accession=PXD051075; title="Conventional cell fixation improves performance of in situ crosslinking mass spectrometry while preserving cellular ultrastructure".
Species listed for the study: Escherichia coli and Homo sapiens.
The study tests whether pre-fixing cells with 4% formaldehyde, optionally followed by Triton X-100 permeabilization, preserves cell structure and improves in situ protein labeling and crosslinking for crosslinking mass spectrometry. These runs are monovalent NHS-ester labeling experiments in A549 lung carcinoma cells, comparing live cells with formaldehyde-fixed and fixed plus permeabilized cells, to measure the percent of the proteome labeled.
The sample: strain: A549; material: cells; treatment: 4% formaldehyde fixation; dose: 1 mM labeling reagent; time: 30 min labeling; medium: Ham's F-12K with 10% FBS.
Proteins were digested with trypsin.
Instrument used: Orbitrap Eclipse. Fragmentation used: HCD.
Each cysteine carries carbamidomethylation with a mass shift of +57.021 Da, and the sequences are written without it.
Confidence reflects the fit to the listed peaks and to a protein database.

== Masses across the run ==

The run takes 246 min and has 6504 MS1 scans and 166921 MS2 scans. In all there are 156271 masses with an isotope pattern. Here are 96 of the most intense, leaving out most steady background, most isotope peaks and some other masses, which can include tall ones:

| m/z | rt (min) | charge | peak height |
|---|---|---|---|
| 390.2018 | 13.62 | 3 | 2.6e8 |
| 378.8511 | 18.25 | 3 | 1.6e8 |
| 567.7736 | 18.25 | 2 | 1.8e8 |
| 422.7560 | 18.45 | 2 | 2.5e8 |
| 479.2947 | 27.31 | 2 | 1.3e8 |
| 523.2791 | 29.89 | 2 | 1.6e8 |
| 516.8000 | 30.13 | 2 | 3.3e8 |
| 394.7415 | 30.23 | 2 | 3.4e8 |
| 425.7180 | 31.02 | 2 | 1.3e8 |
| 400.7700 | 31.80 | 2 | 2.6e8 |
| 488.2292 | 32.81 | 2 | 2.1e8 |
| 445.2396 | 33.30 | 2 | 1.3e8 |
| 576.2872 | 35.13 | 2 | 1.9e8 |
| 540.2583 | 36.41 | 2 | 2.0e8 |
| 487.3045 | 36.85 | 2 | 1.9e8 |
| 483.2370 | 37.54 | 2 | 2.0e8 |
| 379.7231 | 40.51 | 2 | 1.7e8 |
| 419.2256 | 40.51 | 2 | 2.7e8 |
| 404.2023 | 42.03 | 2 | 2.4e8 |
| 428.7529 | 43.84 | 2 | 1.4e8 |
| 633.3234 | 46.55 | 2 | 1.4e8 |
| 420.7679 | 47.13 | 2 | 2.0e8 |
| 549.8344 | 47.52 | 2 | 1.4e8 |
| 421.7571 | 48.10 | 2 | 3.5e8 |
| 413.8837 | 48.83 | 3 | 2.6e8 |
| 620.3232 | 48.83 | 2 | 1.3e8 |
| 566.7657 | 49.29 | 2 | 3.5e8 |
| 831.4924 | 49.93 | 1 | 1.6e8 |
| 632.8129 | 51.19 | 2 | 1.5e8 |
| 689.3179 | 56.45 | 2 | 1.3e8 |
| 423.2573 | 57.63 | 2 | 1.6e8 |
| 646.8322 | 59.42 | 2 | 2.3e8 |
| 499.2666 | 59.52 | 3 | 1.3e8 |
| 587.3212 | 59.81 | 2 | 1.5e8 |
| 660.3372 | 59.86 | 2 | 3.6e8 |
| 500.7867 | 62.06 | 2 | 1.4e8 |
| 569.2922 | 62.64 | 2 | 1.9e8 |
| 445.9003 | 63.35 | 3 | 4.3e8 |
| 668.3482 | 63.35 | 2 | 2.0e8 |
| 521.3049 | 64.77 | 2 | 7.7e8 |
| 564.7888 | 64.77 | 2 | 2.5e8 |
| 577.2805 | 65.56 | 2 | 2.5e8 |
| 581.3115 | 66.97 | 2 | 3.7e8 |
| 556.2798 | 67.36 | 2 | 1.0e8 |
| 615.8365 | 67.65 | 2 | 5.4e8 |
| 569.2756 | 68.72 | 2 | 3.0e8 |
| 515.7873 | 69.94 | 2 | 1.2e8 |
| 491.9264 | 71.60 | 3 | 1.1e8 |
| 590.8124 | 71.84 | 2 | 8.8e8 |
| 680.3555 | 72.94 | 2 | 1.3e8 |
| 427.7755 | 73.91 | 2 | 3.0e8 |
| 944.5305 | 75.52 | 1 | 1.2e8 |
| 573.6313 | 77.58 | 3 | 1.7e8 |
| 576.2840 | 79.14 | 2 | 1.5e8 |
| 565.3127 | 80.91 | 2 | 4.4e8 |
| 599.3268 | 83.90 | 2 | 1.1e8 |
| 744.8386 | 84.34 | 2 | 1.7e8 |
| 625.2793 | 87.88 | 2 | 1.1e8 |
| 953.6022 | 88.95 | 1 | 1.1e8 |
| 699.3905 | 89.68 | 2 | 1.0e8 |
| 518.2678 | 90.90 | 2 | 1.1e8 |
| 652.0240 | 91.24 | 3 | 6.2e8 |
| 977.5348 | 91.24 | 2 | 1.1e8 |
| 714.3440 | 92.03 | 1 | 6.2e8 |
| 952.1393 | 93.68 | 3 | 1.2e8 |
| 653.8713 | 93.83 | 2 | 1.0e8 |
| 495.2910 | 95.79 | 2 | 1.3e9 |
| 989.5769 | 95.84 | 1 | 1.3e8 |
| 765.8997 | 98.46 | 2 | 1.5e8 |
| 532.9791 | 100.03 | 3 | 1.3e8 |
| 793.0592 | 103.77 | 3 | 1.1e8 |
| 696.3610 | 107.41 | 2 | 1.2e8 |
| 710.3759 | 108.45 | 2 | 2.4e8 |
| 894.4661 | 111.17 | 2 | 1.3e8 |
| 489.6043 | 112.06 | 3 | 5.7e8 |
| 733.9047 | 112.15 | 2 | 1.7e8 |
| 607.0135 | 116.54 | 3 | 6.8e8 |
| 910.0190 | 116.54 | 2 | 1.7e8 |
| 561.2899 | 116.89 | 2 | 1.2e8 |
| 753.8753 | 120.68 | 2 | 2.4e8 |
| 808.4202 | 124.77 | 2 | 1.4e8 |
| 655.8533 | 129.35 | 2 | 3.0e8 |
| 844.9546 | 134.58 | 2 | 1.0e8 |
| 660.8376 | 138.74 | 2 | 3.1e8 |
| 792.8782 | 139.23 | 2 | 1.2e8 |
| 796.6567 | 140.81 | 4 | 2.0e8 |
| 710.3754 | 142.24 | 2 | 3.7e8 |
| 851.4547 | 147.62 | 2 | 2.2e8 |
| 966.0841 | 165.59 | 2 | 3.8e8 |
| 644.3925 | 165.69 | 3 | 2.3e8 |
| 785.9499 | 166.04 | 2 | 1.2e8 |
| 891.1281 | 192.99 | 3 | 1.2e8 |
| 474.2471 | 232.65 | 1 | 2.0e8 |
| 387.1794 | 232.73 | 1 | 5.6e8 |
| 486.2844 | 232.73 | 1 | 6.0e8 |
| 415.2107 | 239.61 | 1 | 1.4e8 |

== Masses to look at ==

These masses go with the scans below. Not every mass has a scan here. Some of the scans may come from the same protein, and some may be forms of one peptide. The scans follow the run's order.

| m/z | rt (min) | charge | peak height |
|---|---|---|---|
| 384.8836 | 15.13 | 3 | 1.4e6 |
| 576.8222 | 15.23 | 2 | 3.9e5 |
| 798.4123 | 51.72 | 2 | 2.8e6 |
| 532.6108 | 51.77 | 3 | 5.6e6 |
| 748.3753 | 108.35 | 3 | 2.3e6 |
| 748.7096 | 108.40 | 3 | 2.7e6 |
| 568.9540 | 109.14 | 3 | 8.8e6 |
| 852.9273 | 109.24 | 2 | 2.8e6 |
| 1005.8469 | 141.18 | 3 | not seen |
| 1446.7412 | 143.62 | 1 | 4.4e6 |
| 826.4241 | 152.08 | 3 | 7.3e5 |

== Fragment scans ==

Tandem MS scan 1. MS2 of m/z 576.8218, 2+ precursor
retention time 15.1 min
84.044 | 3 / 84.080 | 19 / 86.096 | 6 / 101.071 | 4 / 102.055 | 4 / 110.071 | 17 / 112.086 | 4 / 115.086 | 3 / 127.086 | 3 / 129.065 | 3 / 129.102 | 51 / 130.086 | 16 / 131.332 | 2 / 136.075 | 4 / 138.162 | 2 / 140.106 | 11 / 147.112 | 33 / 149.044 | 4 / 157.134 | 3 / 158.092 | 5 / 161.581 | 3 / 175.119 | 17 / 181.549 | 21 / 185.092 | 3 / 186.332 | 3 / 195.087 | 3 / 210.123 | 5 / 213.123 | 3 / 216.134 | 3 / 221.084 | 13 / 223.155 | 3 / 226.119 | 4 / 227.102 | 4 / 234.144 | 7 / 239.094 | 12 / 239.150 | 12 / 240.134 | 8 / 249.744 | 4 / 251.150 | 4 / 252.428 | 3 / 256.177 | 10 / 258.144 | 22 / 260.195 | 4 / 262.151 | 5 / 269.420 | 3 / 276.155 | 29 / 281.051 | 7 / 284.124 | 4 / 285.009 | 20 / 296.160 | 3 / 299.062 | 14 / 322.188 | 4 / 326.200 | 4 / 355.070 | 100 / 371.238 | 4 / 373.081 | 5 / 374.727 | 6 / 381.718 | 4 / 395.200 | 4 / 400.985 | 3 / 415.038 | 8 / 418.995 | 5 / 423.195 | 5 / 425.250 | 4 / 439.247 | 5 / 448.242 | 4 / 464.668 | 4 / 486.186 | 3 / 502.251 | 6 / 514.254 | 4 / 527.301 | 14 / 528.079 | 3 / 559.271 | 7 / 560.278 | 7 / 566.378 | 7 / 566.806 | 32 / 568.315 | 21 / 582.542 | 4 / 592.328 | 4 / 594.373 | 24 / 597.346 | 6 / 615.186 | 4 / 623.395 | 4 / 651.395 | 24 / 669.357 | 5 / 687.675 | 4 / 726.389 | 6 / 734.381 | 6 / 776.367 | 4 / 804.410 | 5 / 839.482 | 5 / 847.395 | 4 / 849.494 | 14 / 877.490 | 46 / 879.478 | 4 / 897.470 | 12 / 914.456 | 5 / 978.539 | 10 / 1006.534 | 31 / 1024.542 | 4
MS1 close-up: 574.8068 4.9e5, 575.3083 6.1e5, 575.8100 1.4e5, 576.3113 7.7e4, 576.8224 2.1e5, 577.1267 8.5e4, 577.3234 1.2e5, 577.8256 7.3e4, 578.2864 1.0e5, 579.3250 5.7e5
Sequence: VRGPK(prop)GPEEK, probable, 90%
Identified fragments:
* 84.04 = imm(E-H2O)
* 84.08 = imm(K-NH3)
* 102.06 = imm(E)
* 112.09 = imm(R-NH3)
* 129.10 = y1-H2O
* 130.09 = y1-NH3
* 147.11 = y1
* 239.15 = b2-NH3
* 256.18 = b2
* 258.14 = y2-H2O
* 276.16 = y2
* 284.12 = int. GPE
* 326.20 = b6++
* 374.73 = b7++
* 439.25 = b8++
* 502.25 = y4
* 559.27 = y5
* 566.38 = a5
* 568.32 = parent-NH3++
* 594.37 = b5
* 623.40 = a6
* 651.40 = b6
* 849.49 = a8
* 877.49 = b8
* 897.47 = y8
* 978.54 = a9
* 1006.53 = b9

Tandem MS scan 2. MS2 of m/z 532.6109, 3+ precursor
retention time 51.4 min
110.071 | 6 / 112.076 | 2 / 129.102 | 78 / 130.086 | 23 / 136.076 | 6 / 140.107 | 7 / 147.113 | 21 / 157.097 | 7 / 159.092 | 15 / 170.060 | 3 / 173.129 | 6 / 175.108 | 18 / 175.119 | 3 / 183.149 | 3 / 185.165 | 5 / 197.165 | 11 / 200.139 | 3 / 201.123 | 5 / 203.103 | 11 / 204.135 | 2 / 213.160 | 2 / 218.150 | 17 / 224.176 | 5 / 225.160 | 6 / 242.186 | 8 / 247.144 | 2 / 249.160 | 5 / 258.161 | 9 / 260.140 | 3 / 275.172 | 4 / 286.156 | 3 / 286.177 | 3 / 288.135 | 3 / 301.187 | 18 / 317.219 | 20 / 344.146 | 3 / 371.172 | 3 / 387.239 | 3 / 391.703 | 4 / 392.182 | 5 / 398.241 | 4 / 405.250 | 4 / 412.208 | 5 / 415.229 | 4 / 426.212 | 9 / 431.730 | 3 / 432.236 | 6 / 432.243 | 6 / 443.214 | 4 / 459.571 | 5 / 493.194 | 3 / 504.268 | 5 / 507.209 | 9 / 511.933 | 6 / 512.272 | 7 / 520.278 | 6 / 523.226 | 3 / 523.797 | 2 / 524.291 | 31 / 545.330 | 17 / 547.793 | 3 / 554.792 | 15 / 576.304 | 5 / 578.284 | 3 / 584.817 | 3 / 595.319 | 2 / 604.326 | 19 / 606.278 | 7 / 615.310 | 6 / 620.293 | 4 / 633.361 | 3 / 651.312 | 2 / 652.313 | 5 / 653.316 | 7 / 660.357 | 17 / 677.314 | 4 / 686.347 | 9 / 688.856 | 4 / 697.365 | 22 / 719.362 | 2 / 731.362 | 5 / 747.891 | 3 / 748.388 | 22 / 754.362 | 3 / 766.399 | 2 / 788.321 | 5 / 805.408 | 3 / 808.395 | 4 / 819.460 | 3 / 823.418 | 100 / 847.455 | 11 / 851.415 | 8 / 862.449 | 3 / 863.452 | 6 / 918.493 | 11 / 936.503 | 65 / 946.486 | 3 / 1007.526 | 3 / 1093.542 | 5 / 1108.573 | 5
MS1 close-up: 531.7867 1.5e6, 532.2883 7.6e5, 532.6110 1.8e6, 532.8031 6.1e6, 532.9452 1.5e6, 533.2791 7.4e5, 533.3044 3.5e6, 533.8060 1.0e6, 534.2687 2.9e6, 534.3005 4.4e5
Sequence: TTWVTK(prop)HAAENPGK, probable, 90%
Identified fragments:
* 110.07 = imm(H)
* 129.10 = y1-H2O
* 130.09 = y1-NH3
* 147.11 = y1
* 159.09 = imm(W)
* 175.11 = a2
* 203.10 = b2
* 204.14 = y2
* 301.19 = y3
* 371.17 = b3-H2O
* 412.21 = y8++
* 415.23 = y4
* 504.27 = y9++
* 554.79 = y10++
* 595.32 = y11-H2O++
* 604.33 = y11++
* 615.31 = y6
* 686.35 = y7
* 688.86 = y12-NH3++
* 697.37 = y12++
* 747.89 = y13++
* 1007.53 = y9
* 1108.57 = y10

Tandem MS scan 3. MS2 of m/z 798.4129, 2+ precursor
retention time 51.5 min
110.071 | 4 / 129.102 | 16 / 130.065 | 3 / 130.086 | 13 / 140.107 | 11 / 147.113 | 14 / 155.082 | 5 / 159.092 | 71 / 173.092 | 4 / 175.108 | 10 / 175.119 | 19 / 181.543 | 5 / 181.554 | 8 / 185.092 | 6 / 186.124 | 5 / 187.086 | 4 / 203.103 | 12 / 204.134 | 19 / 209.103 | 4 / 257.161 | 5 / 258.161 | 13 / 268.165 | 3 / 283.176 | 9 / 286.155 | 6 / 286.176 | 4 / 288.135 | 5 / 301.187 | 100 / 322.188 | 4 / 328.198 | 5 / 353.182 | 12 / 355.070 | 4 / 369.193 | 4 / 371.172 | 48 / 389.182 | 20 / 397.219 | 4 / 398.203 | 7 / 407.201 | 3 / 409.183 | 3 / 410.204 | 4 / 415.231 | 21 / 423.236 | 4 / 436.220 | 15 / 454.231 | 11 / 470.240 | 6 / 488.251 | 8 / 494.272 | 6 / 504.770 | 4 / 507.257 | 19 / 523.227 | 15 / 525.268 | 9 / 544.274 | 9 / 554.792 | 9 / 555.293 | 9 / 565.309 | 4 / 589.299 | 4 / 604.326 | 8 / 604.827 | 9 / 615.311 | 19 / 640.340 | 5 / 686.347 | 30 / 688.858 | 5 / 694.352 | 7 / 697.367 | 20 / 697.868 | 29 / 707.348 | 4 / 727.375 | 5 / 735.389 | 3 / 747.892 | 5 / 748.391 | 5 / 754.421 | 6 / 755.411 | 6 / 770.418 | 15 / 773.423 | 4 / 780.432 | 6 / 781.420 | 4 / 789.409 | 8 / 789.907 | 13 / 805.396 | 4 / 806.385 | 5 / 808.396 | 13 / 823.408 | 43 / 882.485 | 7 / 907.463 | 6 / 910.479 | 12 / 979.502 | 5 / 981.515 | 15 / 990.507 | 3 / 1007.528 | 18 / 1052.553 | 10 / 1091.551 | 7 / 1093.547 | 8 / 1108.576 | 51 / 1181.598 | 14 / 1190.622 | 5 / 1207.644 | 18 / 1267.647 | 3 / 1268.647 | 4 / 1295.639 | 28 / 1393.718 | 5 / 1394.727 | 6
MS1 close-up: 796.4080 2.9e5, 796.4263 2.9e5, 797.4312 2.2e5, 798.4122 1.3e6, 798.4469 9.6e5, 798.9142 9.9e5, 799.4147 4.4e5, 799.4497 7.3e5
Same neutral mass as scan 2, at another charge and at about the same time. Recurring here: scan 2's y6, y7, y9, y10, y10++, y11++, y12++ and y13++.
Sequence: TTWVTK(prop)HAAENPGK, probable, 90%
Identified fragments:
* 110.07 = imm(H)
* 129.10 = y1-H2O
* 130.09 = y1-NH3
* 147.11 = y1
* 155.08 = int. PG
* 159.09 = imm(W)
* 175.11 = a2
* 185.09 = b2-H2O
* 186.12 = y2-H2O
* 203.10 = b2
* 204.13 = y2
* 209.10 = int. HA
* 258.16 = int. WV-CO
* 268.17 = int. TK(prop)-H2O
* 283.18 = y3-H2O
* 286.16 = int. WV
* 286.18 = int. TK(prop)
* 288.14 = int. TW
* 301.19 = y3
* 322.19 = int. K(prop)H
* 371.17 = b3-H2O
* 389.18 = b3
* 397.22 = y4-H2O
* 398.20 = y4-NH3
* 409.18 = int. HAAE
* 415.23 = y4
* 423.24 = int. TK(prop)H
* 470.24 = b4-H2O
* 488.25 = b4
* 494.27 = int. TK(prop)HA
* 544.27 = y5
* 554.79 = y10++
* 555.29 = y10++ 13C
* 589.30 = b5
* 604.33 = y11++
* 604.83 = y11++ 13C
* 615.31 = y6
* 686.35 = y7
* 688.86 = y12-NH3++
* 697.37 = y12++
* 697.87 = y12++ 13C
* 747.89 = y13++
* 748.39 = y13++ 13C
* 755.41 = b6-H2O
* 773.42 = b6
* 789.41 = parent-H2O++
* 789.91 = parent-NH3++
* 805.40 = y8-H2O
* 806.39 = y8-NH3
* 823.41 = y8
* 882.49 = a7
* 910.48 = b7
* 981.52 = b8
* 990.51 = y9-NH3
* 1007.53 = y9
* 1052.55 = b9
* 1091.55 = y10-NH3
* 1108.58 = y10
* 1181.60 = b10
* 1190.62 = y11-NH3
* 1207.64 = y11
* 1267.65 = a11
* 1268.65 = a11 13C
* 1295.64 = b11
* 1393.72 = y12
* 1394.73 = y12 13C

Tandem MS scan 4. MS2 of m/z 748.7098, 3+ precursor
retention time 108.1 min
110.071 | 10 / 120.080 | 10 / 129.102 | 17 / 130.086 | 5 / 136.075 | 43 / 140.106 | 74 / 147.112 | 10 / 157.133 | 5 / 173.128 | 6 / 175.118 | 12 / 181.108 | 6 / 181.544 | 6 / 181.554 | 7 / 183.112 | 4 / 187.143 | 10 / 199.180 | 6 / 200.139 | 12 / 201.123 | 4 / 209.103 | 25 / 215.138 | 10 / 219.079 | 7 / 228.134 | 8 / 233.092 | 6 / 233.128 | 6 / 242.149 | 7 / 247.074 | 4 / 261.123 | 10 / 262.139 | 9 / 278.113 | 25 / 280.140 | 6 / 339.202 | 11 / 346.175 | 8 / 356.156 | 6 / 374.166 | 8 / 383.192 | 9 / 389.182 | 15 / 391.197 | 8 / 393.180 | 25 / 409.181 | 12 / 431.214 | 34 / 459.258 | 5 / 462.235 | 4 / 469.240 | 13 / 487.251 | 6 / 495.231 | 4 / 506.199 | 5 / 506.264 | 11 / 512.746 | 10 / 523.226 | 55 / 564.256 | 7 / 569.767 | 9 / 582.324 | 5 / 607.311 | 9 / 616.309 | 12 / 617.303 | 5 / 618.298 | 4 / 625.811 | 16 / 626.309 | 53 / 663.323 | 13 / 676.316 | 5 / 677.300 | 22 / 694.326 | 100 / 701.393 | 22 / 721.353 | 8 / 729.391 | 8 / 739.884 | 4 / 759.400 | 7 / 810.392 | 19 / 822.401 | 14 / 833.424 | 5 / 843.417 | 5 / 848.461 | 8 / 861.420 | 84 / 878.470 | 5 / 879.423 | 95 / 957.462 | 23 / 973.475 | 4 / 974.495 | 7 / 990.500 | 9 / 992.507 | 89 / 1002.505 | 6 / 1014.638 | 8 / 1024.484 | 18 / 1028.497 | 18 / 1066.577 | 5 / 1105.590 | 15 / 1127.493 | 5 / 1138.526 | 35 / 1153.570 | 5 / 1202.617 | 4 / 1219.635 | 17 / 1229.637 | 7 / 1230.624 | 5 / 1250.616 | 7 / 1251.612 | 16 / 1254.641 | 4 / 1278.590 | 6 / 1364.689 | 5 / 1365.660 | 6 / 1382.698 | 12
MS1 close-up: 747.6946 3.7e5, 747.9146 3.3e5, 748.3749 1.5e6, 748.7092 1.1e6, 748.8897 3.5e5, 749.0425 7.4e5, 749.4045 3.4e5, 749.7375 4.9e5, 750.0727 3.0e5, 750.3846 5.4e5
Sequence: HAAENPGK(prop)YNILGTNTIMDK isolated at M+1, probable, 90%
Identified fragments:
* 110.07 = imm(H)
* 129.10 = y1-H2O
* 130.09 = y1-NH3
* 136.08 = imm(Y)
* 147.11 = y1
* 181.11 = a2
* 187.14 = int. TI-CO
* 200.14 = int. NI-CO
* 209.10 = b2
* 215.14 = int. TI
* 219.08 = int. MD-CO
* 228.13 = int. NI
* 242.15 = int. GK(prop)
* 247.07 = int. MD
* 262.14 = y2
* 278.11 = int. YN
* 280.14 = b3
* 339.20 = int. PGK(prop)
* 374.17 = int. GTNT
* 391.20 = int. YNI
* 393.18 = y3
* 409.18 = b4
* 431.21 = b8++
* 462.24 = int. K(prop)YN
* 495.23 = a5
* 506.20 = b5-NH3
* 506.26 = y4
* 512.75 = b9++
* 523.23 = b5
* 569.77 = b10++
* 607.31 = y5
* 616.31 = int. PGK(prop)YN
* 617.30 = b11-H2O++
* 626.31 = b11++
* 677.30 = b7
* 721.35 = y6
* 729.39 = int. PGK(prop)YNI
* 810.39 = b15-NH3++
* 822.40 = y7
* 833.42 = a8
* 843.42 = b8-H2O
* 861.42 = b8
* 879.42 = y8
* 974.50 = y9-H2O
* 992.51 = y9
* 1024.48 = b9
* 1105.59 = y10
* 1138.53 = b10
* 1202.62 = y11-NH3
* 1219.64 = y11
* 1251.61 = b11
* 1364.69 = b12
* 1365.66 = y12-NH3
* 1382.70 = y12

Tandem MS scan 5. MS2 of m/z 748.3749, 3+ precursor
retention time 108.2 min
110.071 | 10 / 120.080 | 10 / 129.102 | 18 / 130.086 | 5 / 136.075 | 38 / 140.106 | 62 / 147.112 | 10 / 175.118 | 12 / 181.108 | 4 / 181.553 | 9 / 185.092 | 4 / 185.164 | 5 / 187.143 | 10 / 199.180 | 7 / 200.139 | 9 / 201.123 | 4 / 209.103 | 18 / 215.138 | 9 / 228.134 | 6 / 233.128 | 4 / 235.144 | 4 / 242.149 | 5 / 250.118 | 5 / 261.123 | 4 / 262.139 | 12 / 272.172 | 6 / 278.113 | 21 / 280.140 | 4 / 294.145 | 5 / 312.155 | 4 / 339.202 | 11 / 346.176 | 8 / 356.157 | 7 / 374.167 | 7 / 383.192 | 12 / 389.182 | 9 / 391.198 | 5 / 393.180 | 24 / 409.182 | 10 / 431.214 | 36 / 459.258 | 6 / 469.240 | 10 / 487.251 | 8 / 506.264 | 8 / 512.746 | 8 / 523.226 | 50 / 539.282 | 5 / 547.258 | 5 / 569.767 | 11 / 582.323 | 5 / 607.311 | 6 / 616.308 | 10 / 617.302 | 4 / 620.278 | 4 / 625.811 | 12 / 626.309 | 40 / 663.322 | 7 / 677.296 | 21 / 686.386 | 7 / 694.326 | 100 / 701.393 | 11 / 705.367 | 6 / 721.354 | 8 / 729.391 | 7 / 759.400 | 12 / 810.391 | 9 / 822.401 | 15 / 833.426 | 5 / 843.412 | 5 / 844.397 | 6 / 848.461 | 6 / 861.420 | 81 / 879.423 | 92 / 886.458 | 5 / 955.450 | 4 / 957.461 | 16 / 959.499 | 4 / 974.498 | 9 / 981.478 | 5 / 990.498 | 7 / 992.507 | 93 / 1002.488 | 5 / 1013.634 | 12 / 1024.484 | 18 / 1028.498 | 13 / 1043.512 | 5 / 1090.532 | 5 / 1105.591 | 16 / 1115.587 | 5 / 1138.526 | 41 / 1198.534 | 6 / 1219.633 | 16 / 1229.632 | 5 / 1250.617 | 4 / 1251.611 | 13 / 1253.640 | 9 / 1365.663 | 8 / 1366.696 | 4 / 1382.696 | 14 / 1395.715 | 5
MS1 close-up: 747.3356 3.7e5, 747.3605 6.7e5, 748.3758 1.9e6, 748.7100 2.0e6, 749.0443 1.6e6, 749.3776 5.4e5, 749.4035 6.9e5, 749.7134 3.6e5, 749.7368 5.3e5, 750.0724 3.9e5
Sequence: HAAENPGK(prop)YNILGTNTIMDK, probable, 90%
Identified fragments:
* 110.07 = imm(H)
* 129.10 = y1-H2O
* 130.09 = y1-NH3
* 136.08 = imm(Y)
* 147.11 = y1
* 181.11 = a2
* 187.14 = int. TI-CO
* 200.14 = int. NI-CO
* 209.10 = b2
* 215.14 = int. TI
* 228.13 = int. NI
* 242.15 = int. GK(prop)
* 250.12 = int. YN-CO
* 262.14 = y2
* 278.11 = int. YN
* 280.14 = b3
* 339.20 = int. PGK(prop)
* 374.17 = int. GTNT
* 391.20 = int. YNI
* 393.18 = y3
* 409.18 = b4
* 431.21 = b8++
* 506.26 = y4
* 512.75 = b9++
* 523.23 = b5
* 569.77 = b10++
* 607.31 = y5
* 616.31 = int. PGK(prop)YN
* 617.30 = b11-H2O++
* 620.28 = b6
* 626.31 = b11++
* 677.30 = b7
* 721.35 = y6
* 729.39 = int. PGK(prop)YNI
* 810.39 = b15-NH3++
* 822.40 = y7
* 833.43 = a8
* 843.41 = b8-H2O
* 844.40 = b8-NH3
* 861.42 = b8
* 879.42 = y8
* 974.50 = y9-H2O
* 992.51 = y9
* 1024.48 = b9
* 1105.59 = y10
* 1138.53 = b10
* 1219.63 = y11
* 1251.61 = b11
* 1365.66 = y12-NH3
* 1382.70 = y12

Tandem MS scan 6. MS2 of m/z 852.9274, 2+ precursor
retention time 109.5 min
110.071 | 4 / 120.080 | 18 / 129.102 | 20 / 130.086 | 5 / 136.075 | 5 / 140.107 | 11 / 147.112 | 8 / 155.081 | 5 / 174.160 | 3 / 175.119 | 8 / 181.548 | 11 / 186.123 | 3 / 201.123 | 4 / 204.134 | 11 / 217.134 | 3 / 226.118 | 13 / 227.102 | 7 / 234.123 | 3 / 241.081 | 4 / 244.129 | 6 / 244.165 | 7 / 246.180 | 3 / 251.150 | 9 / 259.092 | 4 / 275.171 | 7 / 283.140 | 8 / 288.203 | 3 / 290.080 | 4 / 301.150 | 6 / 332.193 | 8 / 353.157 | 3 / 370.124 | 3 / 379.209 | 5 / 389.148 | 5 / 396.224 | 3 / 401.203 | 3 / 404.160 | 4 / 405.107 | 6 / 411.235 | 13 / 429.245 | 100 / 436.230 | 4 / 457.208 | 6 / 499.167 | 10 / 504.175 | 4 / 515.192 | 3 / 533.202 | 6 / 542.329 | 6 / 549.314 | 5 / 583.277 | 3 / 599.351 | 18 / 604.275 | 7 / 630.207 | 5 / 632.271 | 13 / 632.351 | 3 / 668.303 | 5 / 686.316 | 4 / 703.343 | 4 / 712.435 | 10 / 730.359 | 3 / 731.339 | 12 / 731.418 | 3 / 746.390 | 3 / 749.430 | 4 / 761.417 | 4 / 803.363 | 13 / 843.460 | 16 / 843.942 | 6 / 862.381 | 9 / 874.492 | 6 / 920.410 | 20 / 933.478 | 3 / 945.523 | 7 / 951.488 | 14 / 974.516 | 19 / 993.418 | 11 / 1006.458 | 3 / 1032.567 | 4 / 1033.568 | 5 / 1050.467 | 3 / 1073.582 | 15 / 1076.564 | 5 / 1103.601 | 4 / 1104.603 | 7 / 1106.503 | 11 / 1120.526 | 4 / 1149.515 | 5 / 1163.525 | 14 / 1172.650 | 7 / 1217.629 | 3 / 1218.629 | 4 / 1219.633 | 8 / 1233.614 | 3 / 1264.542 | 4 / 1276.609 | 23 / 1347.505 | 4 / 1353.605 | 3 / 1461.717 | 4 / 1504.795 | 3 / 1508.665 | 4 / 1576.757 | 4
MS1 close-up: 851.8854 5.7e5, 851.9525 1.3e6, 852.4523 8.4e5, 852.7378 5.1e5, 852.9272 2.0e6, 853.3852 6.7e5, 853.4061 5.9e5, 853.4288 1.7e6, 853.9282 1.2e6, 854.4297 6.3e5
Sequence: KDCEVVMMIGLPGAGK, secure, 99%
Identified fragments:
* 129.10 = y1-H2O
* 130.09 = y1-NH3
* 147.11 = y1
* 155.08 = int. PG
* 186.12 = y2-H2O
* 204.13 = y2
* 226.12 = b2-H2O
* 227.10 = b2-NH3
* 244.13 = b2
* 275.17 = y3
* 283.14 = int. PGAG
* 290.08 = int. CE
* 332.19 = y4
* 389.15 = int. CEV
* 404.16 = b3
* 405.11 = int. DCE
* 429.25 = y5
* 504.18 = int. DCEV
* 515.19 = b4-H2O
* 533.20 = b4
* 542.33 = y6
* 599.35 = y7
* 604.28 = a5
* 632.27 = b5
* 703.34 = a6
* 712.44 = y8
* 731.34 = b6
* 862.38 = b7
* 974.52 = y10
* 993.42 = b8
* 1073.58 = y11
* 1106.50 = b9
* 1163.53 = b10
* 1172.65 = y12
* 1276.61 = b11
* 1461.72 = y14
* 1576.76 = y15

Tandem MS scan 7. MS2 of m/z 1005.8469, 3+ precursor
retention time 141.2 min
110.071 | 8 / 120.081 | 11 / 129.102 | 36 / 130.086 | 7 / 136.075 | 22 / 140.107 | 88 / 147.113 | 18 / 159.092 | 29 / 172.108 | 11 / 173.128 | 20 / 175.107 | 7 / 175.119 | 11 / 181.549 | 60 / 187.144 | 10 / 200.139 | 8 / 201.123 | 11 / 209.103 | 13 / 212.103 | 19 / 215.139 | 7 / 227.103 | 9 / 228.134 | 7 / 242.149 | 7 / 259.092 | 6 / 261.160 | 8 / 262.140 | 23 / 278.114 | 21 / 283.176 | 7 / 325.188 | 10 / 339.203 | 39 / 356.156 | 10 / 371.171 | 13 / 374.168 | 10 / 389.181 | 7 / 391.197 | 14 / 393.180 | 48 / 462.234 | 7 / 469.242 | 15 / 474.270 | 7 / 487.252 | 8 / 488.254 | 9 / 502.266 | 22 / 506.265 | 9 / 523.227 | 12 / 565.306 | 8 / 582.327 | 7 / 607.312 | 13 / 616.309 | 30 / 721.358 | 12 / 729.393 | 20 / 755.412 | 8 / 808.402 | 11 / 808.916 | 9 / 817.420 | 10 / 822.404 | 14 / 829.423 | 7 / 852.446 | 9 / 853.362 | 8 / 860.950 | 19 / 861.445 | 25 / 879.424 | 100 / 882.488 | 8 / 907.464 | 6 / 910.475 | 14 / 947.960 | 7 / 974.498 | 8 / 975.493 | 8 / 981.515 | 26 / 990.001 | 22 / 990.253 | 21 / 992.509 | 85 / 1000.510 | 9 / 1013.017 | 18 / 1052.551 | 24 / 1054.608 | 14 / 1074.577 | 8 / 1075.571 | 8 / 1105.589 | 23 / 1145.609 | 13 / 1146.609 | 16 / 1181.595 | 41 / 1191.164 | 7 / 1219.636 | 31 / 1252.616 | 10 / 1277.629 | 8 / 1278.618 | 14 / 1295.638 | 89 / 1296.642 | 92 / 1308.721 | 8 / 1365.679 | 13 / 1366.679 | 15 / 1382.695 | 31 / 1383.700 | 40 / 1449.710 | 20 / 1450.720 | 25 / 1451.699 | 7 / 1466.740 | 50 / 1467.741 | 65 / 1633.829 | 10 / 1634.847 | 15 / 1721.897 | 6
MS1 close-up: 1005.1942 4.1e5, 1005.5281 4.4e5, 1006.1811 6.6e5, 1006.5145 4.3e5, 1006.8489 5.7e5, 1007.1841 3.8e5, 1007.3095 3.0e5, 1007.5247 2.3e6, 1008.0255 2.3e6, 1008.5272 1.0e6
Compared with scan 5, the neutral mass is about 772.42 Da heavier. Shared peaks include scan 5's y5, y6, y7, y8, y9, y10, y11 and y12. Moved by the same mass: scan 5's b2 to 981.52 (b8 here), b3 to 1052.55 (b9 here), b4 to 1181.60 (b10 here), b5 to 1295.64 (b11 here), b7 to 1449.71 (b13 here).
Sequence: TTWVTK(prop)HAAENPGK(prop)YNILGTNTIMDK, probable, 90%
Identified fragments:
* 110.07 = imm(H)
* 129.10 = y1-H2O
* 130.09 = y1-NH3
* 136.08 = imm(Y)
* 147.11 = y1
* 159.09 = imm(W)
* 173.13 = int. VT-CO
* 175.11 = a2
* 187.14 = int. TI-CO
* 200.14 = int. NI-CO
* 201.12 = int. VT
* 209.10 = int. HA
* 212.10 = int. NP
* 215.14 = int. TI
* 228.13 = int. NI
* 242.15 = int. GK(prop)
* 262.14 = y2
* 278.11 = int. YN
* 339.20 = int. PGK(prop)
* 371.17 = b3-H2O
* 374.17 = int. GTNT
* 389.18 = b3
* 391.20 = int. YNI
* 393.18 = y3
* 462.23 = int. K(prop)YN
* 488.25 = b4
* 502.27 = int. PGK(prop)Y
* 506.27 = y4
* 607.31 = y5
* 616.31 = int. PGK(prop)YN
* 721.36 = y6
* 729.39 = int. PGK(prop)YNI
* 755.41 = b6-H2O
* 817.42 = b14++
* 822.40 = y7
* 860.95 = y15++
* 861.45 = y15++ 13C
* 879.42 = y8
* 882.49 = a7
* 910.48 = b7
* 974.50 = y9-H2O
* 975.49 = y9-H2O 13C
* 981.52 = b8
* 992.51 = y9
* 1052.55 = b9
* 1105.59 = y10
* 1181.60 = b10
* 1219.64 = y11
* 1277.63 = b11-H2O
* 1278.62 = b11-NH3
* 1295.64 = b11
* 1296.64 = b11 13C
* 1365.68 = y12-NH3
* 1366.68 = y12-NH3 13C
* 1382.70 = y12
* 1383.70 = y12 13C
* 1449.71 = b13
* 1450.72 = b13 13C
* 1633.83 = b14

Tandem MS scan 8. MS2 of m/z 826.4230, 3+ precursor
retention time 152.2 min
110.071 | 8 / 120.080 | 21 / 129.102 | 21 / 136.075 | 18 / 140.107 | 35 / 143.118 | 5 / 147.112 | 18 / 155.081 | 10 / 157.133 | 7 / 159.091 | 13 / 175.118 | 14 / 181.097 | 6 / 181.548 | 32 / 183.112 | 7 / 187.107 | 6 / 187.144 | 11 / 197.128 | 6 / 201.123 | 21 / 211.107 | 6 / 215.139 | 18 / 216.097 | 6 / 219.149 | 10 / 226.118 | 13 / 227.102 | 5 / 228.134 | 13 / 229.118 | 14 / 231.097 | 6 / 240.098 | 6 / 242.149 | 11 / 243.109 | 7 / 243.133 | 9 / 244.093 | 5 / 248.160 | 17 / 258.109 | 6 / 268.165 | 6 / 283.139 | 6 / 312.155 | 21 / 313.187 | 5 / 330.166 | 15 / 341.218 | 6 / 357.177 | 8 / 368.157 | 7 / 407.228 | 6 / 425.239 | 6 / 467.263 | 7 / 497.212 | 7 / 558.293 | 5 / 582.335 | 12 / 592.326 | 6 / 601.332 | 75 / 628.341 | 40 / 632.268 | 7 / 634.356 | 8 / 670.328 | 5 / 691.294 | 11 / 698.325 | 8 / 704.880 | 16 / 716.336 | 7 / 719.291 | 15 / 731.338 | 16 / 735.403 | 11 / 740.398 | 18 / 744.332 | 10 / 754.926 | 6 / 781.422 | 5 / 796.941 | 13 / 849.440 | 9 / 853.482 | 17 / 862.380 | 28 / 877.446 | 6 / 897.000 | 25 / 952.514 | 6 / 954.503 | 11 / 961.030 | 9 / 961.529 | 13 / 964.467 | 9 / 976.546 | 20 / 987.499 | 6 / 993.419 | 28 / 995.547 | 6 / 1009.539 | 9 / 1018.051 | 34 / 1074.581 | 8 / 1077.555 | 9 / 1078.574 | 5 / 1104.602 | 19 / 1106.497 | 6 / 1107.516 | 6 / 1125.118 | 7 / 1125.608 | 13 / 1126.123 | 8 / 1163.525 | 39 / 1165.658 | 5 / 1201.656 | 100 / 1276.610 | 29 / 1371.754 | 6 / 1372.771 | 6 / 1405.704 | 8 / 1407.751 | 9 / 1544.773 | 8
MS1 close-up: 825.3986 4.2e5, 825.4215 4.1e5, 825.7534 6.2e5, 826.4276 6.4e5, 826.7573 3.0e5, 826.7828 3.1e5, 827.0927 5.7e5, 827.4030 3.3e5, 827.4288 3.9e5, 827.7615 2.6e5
Relative to scan 6, this peptide measures about 772.41 Da heavier. Shared peaks include scan 6's b5, b6, b7, b8, b9, b10, b11 and y1. Moved by the same mass: that scan's y2 to 976.55 (y8 here), y4 to 1104.60 (y10 here), y5 to 1201.66 (y11 here), y7 to 1371.75 (y13 here).
Sequence: KDCEVVMMIGLPGAGK(prop)TTWVTK, probable, 90%
Identified fragments:
* 129.10 = y1-H2O
* 147.11 = y1
* 159.09 = imm(W)
* 226.12 = b2-H2O
* 227.10 = b2-NH3
* 248.16 = y2
* 268.17 = int. GLP
* 283.14 = int. PGAG
* 313.19 = int. AGK(prop)
* 467.26 = int. PGAGK(prop)
* 497.21 = b8++
* 592.33 = y11-H2O++
* 601.33 = y11++
* 632.27 = b5
* 634.36 = y5
* 731.34 = b6
* 735.40 = y6
* 862.38 = b7
* 964.47 = b18-NH3++
* 976.55 = y8
* 993.42 = b8
* 1104.60 = y10
* 1106.50 = b9
* 1163.53 = b10
* 1201.66 = y11
* 1276.61 = b11
* 1371.75 = y13

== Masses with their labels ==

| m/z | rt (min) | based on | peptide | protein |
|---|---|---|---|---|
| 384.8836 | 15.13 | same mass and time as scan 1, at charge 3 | VRGPK(prop)GPEEK | HNRNPU |
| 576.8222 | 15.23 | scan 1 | VRGPK(prop)GPEEK | HNRNPU |
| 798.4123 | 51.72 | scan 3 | TTWVTK(prop)HAAENPGK | HNRNPU |
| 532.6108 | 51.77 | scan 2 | TTWVTK(prop)HAAENPGK | HNRNPU |
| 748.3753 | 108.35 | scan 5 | HAAENPGK(prop)YNILGTNTIMDK | HNRNPU |
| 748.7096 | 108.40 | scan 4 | HAAENPGK(prop)YNILGTNTIMDK isolated at M+1 | HNRNPU |
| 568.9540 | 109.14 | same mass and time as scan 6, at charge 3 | KDCEVVMMIGLPGAGK | HNRNPU |
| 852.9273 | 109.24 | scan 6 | KDCEVVMMIGLPGAGK | HNRNPU |
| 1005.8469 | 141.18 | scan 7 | TTWVTK(prop)HAAENPGK(prop)YNILGTNTIMDK | HNRNPU |
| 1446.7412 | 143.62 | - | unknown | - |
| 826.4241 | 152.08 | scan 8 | KDCEVVMMIGLPGAGK(prop)TTWVTK | HNRNPU |

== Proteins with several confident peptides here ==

- Scans 1, 2, 3, 4, 5, 6, 7 and 8: 6 peptides of Heterogeneous nuclear ribonucleoprotein U (HNRNPU, Q00839). These scans cover residues 485-536 of its 825 residues.